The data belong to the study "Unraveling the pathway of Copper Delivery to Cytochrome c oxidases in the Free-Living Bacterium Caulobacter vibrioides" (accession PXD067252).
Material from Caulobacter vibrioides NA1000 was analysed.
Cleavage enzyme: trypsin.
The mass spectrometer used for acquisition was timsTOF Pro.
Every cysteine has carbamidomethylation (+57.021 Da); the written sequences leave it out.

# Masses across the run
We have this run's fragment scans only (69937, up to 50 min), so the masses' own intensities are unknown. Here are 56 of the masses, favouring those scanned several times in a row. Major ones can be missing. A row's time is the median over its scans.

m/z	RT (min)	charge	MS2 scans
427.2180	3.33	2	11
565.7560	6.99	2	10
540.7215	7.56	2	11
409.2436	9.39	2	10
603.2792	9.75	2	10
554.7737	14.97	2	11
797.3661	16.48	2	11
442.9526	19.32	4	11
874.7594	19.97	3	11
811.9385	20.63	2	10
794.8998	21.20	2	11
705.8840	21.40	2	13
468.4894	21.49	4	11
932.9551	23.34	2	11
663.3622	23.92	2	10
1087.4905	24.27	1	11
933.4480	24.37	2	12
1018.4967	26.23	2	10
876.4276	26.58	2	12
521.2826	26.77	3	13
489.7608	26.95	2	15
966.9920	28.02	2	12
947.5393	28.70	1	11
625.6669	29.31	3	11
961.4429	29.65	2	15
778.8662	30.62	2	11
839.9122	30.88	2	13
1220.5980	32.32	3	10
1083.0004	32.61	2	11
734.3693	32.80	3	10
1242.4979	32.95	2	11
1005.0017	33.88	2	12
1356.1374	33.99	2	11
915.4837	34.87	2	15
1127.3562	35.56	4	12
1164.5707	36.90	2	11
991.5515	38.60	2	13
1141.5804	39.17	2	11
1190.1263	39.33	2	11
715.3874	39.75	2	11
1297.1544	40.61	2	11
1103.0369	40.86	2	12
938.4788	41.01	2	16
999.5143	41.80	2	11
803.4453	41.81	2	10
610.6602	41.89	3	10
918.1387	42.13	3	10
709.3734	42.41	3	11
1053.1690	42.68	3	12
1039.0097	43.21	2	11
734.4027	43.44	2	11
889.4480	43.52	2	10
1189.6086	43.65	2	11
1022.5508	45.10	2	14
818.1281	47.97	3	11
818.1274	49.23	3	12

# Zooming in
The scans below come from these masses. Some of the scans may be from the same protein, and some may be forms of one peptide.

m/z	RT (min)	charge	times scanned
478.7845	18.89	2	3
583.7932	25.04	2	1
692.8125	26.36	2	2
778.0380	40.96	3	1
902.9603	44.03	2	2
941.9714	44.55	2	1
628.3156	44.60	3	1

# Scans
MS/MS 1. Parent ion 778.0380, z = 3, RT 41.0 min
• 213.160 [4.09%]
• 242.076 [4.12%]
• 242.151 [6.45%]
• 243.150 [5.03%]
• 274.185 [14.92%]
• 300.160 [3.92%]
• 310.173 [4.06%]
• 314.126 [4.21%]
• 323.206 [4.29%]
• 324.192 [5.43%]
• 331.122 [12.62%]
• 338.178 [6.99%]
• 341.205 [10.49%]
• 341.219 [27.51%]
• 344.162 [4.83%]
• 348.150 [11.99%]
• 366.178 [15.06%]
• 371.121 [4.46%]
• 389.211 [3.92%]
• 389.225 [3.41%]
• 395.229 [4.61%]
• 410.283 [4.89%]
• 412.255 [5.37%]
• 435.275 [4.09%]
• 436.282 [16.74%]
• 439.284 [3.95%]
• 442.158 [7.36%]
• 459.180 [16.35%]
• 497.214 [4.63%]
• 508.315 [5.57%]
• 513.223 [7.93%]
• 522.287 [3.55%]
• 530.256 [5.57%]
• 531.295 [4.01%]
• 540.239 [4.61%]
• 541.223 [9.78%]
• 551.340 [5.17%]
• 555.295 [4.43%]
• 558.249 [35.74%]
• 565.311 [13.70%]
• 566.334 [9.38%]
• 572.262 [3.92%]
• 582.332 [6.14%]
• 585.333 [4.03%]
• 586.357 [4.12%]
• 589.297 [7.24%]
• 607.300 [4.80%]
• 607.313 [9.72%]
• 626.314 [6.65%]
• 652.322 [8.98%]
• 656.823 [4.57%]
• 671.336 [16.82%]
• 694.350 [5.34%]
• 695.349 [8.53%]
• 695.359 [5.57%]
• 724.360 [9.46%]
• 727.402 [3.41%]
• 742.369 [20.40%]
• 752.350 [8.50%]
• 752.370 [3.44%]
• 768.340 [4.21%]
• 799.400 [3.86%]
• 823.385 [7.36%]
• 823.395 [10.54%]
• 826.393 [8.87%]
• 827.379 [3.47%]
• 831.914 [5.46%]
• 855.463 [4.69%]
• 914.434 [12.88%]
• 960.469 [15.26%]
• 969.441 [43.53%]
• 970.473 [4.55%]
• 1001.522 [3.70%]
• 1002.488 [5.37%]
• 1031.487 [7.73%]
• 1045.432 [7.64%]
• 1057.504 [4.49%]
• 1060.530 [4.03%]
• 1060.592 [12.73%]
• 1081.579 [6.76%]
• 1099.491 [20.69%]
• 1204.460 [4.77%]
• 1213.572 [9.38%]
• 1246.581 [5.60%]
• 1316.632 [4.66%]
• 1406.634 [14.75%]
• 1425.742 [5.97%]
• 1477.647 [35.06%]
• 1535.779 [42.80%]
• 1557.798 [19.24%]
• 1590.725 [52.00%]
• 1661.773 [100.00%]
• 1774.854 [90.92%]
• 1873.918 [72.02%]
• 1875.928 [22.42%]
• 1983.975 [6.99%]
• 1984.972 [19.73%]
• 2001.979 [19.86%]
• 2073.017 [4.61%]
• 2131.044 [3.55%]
Likeliest peptide: DSGAQVLAIACNTAHAYAEDVR
Confidence: almost certain, 99%
Other possibilities: none in contention
Protein: Aspartate racemase (CCNA_02113, A0A0H3C877)
Ions assigned:
1661.773	y15
1774.854	y16
1873.918	y17
1590.725	y14
558.249	b6
1477.647	y13
341.219	int(QVL)
742.369	b8
2001.979	y18
1984.972	y18-NH3
671.336	b7
459.180	b5
960.469	y8
274.185	y2
1406.634	y12
331.122	b4
823.395	y7
541.223	b6-NH3
724.360	b8-H2O
752.350	y6
1031.487	y9
442.158	b5-NH3
589.297	y5
1983.975	y18-H2O
1246.581	y11
530.256	a6
412.255	int(AQVL)
855.463	b9
540.239	b6-H2O
2073.017	y19
242.076	b3-H2O
213.160	int(VL)
389.211	y3
572.262	y5-NH3

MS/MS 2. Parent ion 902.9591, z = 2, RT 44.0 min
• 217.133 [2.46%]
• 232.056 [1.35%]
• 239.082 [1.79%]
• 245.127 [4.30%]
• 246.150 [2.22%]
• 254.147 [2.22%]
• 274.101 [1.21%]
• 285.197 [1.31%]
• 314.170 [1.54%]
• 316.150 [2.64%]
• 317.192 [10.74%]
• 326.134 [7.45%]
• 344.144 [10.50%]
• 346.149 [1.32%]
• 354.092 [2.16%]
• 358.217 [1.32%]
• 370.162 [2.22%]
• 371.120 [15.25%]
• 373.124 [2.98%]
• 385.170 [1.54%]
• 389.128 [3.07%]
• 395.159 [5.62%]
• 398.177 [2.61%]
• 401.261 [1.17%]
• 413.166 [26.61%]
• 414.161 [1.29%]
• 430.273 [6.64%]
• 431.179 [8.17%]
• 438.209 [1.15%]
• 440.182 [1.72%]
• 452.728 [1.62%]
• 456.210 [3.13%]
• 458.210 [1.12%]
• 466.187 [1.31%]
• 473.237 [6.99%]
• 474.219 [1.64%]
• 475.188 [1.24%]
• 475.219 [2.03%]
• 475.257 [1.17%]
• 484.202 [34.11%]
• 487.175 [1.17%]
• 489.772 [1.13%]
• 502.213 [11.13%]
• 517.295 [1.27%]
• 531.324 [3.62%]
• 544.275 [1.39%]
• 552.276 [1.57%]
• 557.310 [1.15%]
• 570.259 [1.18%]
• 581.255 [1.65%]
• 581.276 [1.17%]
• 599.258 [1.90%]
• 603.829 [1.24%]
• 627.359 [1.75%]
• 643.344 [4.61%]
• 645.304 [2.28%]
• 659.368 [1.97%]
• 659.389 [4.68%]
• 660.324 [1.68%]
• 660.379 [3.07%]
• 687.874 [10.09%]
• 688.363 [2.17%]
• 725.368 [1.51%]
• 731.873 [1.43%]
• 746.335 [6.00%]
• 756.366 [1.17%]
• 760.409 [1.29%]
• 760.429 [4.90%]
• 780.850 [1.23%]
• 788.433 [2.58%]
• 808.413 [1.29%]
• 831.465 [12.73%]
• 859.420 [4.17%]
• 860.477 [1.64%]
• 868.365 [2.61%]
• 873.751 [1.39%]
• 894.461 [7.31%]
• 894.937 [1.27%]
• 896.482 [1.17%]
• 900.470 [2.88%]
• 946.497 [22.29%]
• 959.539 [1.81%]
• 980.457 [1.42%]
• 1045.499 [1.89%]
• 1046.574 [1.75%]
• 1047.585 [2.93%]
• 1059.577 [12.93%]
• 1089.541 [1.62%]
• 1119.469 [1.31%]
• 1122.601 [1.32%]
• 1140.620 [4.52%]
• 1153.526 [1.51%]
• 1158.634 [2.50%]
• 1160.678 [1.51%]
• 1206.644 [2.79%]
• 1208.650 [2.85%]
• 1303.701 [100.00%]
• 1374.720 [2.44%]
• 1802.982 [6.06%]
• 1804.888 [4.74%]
Likeliest peptide: DDLSAPFLDATQTLAAR
Confidence: almost certain, 99%
Other possibilities: none in contention
Protein: Aspartate racemase (CCNA_02113, A0A0H3C877)
Ions assigned:
1303.701	y12
484.202	b5-H2O
413.166	b4-H2O
946.497	y9
1059.577	y10
831.465	y8
502.213	b5
317.192	y3
344.144	b3
687.874	y13(2+)
431.179	b4
326.134	b3-H2O
473.237	int(PFLD)
430.273	y4
746.335	b7
760.429	y7
659.389	y6
643.344	y12-H2O(2+)
245.127	int(PF)
859.420	b8
531.324	y5
1206.644	y11
316.150	a3
217.133	int(PF-CO)
1374.720	y13
599.258	b6
1045.499	b10
581.255	b6-H2O
474.219	a5
544.275	int(PFLDA)
603.829	y11(2+)

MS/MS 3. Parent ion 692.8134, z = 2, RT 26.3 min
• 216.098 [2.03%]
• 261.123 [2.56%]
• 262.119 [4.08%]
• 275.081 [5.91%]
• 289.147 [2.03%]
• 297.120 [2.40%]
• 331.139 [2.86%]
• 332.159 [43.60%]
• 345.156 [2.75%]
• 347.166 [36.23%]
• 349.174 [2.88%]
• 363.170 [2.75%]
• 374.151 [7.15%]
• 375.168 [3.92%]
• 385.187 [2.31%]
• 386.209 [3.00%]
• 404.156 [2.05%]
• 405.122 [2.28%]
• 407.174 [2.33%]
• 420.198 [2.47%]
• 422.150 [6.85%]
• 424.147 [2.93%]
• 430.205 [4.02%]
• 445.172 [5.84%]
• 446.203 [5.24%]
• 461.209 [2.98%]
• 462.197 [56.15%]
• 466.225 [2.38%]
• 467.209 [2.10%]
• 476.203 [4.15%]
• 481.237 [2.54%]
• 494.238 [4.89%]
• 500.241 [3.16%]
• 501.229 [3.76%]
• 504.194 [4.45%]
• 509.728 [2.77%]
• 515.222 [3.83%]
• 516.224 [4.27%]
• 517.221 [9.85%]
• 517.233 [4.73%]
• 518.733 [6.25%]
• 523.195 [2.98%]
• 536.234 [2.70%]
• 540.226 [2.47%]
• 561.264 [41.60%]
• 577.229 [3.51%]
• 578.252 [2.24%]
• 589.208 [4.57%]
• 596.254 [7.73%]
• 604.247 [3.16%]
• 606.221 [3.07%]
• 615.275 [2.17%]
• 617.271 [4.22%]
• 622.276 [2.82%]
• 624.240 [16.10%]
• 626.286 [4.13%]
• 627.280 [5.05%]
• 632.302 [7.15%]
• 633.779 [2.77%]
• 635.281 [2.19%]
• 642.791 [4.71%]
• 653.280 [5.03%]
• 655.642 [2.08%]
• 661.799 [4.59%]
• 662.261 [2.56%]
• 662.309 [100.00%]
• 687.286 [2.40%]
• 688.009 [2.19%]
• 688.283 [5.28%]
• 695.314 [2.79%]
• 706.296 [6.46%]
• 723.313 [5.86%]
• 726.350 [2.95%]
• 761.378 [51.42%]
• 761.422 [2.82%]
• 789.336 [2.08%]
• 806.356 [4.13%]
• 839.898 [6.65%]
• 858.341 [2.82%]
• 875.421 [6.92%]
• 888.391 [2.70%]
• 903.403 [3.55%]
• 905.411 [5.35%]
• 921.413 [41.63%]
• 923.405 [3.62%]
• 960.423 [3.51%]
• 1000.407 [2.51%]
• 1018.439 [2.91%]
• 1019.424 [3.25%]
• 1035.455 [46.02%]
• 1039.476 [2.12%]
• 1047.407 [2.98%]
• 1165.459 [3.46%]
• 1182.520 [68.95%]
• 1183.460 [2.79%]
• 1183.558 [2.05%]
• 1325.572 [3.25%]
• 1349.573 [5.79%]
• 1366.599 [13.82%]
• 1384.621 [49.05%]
Likeliest peptide: TTFNCVTVDGDR
Confidence: almost certain, 99%
Other possibilities: none in contention
Protein: Arginine biosynthesis bifunctional protein ArgJ (argJ, Q9A3Y4)
Ions assigned:
662.309	y6
1182.520	y10
462.197	y4
761.378	y7
1384.621	p
1035.455	y9
332.159	b3-H2O
921.413	y8
561.264	y5
347.166	y3
624.240	b5
374.151	int(NCV)
422.150	int(FNC)
706.296	b6-NH3
275.081	int(NC)
723.313	b6
445.172	y4-NH3
905.411	b8-H2O
446.203	b4-H2O
806.356	b7-H2O
262.119	int(FN)
903.403	y8-H2O
461.209	y8(2+)
523.195	int(TFNC)
1018.439	y9-NH3
695.314	a6
633.779	y11-NH3(2+)

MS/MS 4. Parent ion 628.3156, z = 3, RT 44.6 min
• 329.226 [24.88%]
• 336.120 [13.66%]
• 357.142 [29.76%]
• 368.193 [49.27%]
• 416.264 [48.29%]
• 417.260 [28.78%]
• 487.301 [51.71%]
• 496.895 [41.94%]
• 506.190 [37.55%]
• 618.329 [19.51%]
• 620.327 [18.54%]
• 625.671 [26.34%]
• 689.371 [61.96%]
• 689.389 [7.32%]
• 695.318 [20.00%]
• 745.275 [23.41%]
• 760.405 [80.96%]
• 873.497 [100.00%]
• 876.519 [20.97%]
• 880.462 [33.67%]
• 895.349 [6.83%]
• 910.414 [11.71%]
Likeliest peptide: NVEDSDPGPVLAAMAAGLR
Confidence: highly likely, 90%
Other possibilities: none in contention
Protein: Aspartate racemase (CCNA_02113, A0A0H3C877)
Ions assigned:
873.497	y9
760.405	y8
689.371	y7
487.301	y5
416.264	y4
618.329	y6

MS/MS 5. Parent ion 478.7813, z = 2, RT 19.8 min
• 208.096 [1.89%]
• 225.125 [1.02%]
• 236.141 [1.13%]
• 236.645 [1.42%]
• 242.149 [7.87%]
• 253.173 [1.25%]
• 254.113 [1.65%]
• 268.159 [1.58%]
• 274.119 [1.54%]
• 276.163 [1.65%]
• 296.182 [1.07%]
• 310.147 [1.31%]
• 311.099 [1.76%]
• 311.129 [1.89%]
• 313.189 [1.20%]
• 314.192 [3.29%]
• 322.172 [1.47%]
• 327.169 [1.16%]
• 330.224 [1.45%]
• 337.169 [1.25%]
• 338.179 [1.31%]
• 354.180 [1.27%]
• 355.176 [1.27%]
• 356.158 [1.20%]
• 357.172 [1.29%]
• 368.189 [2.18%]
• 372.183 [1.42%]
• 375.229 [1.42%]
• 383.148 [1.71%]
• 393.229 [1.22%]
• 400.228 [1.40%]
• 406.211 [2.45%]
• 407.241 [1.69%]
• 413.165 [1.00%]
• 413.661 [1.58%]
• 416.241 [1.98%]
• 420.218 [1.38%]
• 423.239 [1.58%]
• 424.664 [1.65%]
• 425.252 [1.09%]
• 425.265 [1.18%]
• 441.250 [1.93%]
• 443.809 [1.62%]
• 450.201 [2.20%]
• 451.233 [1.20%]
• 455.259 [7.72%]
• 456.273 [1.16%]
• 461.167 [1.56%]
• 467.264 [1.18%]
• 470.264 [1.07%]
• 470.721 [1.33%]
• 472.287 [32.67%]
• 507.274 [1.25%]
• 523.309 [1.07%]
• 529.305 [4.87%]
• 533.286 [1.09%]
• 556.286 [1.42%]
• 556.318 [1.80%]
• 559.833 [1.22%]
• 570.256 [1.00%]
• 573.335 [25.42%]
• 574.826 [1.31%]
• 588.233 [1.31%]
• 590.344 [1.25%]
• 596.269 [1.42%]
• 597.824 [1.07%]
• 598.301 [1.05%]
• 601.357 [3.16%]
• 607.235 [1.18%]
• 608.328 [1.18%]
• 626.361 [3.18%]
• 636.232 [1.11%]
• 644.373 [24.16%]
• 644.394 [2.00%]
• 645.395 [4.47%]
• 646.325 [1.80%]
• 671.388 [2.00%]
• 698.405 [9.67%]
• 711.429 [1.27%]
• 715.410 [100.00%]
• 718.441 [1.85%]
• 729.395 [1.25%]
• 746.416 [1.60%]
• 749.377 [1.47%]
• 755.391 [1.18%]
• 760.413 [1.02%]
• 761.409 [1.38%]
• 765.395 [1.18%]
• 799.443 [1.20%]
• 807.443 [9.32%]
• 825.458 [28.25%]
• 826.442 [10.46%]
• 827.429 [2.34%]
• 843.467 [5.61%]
Likeliest peptide: LQAATPVTR
Confidence: almost certain, 99%
Other possibilities: none in contention
Protein: Aspartate racemase (CCNA_02113, A0A0H3C877)
Ions assigned:
715.410	y7
472.287	y4
825.458	y8-H2O
573.335	y5
644.373	y6
826.442	y8-NH3
242.149	b2
455.259	y4-NH3
843.467	y8
626.361	y6-H2O
276.163	y2
236.645	y4(2+)
375.229	y3
313.189	b3
467.264	b5-H2O
470.264	p-NH3(2+)
225.125	b2-NH3

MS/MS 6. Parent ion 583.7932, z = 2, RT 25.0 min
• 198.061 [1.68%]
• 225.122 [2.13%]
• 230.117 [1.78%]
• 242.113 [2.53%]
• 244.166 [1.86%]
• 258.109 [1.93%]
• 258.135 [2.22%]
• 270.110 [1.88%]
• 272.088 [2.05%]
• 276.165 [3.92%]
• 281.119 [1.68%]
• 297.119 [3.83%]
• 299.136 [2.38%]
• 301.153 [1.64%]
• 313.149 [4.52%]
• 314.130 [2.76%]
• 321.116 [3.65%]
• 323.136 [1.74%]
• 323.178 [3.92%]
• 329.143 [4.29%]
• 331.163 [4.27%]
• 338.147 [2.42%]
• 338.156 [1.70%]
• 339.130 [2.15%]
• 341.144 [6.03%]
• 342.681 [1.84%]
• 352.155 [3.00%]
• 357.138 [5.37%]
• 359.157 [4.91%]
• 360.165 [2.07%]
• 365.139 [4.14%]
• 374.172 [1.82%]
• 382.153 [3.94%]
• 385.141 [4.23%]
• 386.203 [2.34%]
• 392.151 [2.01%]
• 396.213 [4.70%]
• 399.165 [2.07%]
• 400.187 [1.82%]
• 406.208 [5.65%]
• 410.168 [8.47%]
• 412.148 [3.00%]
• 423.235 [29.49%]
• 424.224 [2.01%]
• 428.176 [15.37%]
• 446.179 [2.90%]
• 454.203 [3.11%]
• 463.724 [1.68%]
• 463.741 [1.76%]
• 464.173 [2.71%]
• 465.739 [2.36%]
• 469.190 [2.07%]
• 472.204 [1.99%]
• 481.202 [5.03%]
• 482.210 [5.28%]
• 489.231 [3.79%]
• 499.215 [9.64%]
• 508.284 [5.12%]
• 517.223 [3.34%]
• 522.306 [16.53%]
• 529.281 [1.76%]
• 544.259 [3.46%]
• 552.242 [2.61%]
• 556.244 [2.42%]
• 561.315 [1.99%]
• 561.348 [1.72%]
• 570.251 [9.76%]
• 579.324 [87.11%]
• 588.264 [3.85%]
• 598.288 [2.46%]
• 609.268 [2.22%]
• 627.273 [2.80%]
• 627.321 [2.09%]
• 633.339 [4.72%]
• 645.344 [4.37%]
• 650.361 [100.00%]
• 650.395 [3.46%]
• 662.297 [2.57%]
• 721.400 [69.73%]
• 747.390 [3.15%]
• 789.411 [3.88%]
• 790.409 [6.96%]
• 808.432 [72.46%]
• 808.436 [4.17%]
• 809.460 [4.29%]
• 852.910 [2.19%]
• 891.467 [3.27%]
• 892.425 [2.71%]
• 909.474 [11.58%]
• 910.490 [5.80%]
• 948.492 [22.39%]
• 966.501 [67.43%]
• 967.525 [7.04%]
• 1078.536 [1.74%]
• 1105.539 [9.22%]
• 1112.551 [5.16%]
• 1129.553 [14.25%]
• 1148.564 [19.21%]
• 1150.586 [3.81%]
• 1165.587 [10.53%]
Likeliest peptide: AEGTSAAGVFTR
Confidence: almost certain, 99%
Other possibilities: none in contention
Protein: Arginine biosynthesis bifunctional protein ArgJ (argJ, Q9A3Y4)
Ions assigned:
650.361	y6
579.324	y5
808.432	y8
721.400	y7
966.501	y10
423.235	y3
948.492	y10-H2O
522.306	y4
428.176	b5-H2O
909.474	y9
570.251	b7-H2O
499.215	b6-H2O
341.144	b4-H2O
406.208	y3-NH3
359.157	b4
633.339	y6-NH3
331.163	a4
276.165	y2
588.264	b7
489.231	a6
517.223	b6
891.467	y9-H2O
627.273	b8-H2O
561.315	y5-H2O
258.109	b3
230.117	a3

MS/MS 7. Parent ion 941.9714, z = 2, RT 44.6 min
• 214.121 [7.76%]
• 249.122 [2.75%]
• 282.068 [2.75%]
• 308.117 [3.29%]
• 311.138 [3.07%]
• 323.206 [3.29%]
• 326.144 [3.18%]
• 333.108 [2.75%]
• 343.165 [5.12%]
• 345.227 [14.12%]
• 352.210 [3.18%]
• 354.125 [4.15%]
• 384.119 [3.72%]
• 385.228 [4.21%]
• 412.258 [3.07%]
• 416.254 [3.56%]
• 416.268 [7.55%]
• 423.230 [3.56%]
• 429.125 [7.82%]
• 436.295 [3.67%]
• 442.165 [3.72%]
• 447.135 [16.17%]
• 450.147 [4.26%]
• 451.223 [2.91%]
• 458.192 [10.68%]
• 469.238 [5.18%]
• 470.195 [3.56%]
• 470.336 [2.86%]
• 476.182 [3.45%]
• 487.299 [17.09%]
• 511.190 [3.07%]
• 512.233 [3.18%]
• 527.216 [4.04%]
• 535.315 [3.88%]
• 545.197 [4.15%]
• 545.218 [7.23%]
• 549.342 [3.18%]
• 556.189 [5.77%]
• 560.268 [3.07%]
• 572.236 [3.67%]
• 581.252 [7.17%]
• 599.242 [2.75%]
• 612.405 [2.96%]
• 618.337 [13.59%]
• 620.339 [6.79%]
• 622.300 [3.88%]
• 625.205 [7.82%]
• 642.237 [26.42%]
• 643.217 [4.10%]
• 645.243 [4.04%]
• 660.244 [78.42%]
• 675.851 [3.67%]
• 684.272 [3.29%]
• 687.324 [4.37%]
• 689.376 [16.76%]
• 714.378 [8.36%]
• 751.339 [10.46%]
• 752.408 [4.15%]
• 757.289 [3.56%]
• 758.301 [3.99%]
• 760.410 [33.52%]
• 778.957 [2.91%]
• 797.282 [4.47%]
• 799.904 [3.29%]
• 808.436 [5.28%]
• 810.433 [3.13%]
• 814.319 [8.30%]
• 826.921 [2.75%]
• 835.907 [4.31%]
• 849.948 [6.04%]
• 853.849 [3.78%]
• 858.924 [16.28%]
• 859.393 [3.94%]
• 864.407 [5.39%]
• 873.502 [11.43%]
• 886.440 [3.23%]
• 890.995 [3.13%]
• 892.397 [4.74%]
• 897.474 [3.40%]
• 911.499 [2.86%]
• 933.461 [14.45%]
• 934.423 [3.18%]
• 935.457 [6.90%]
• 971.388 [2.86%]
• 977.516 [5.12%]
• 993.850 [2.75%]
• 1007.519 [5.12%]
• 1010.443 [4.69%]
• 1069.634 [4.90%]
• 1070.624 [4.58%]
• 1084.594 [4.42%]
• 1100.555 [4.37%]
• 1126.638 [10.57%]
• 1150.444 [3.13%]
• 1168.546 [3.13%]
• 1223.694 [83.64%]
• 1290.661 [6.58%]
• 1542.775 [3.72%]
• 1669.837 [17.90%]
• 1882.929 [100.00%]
Same neutral mass as scan 4, at another charge and at about the same time. The peaks in common include that scan's y4, y5, y6, y7, y8 and y9.
Likeliest peptide: NVEDSDPGPVLAAMAAGLR
Confidence: almost certain, 99%
Other possibilities: none in contention
Protein: Aspartate racemase (CCNA_02113, A0A0H3C877)
Ions assigned:
1882.929	p
1223.694	y13
660.244	b6
760.410	y8
642.237	b6-H2O
1669.837	y17
487.299	y5
689.376	y7
447.135	int(EDSD)
933.461	p-NH3(2+)
345.227	y3
618.337	y6
873.502	y9
458.192	b4
1126.638	y12
814.319	b8
214.121	b2
416.268	y4
545.218	b5
343.165	b3
1069.634	y11
1010.443	b10
797.282	b8-NH3
643.217	b6-NH3
527.216	b5-H2O
535.315	y11(2+)
757.289	b7

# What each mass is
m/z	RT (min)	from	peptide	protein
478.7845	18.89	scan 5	LQAATPVTR	Aspartate racemase (A0A0H3C877)
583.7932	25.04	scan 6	AEGTSAAGVFTR	argJ
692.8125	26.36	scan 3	TTFNCVTVDGDR	argJ
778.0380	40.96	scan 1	DSGAQVLAIACNTAHAYAEDVR	Aspartate racemase (A0A0H3C877)
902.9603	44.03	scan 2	DDLSAPFLDATQTLAAR	Aspartate racemase (A0A0H3C877)
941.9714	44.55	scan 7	NVEDSDPGPVLAAMAAGLR	Aspartate racemase (A0A0H3C877)
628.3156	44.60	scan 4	NVEDSDPGPVLAAMAAGLR	Aspartate racemase (A0A0H3C877)

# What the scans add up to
- Scans 1, 2, 4, 5 and 7: 4 peptides of Aspartate racemase (CCNA_02113, A0A0H3C877). These scans cover residues 23-31, 50-90 and 198-214 of its 222 residues.
- Scans 3 and 6: 2 peptides of Arginine biosynthesis bifunctional protein ArgJ (argJ, Q9A3Y4). These scans cover residues 35-46 and 214-225 of its 403 residues.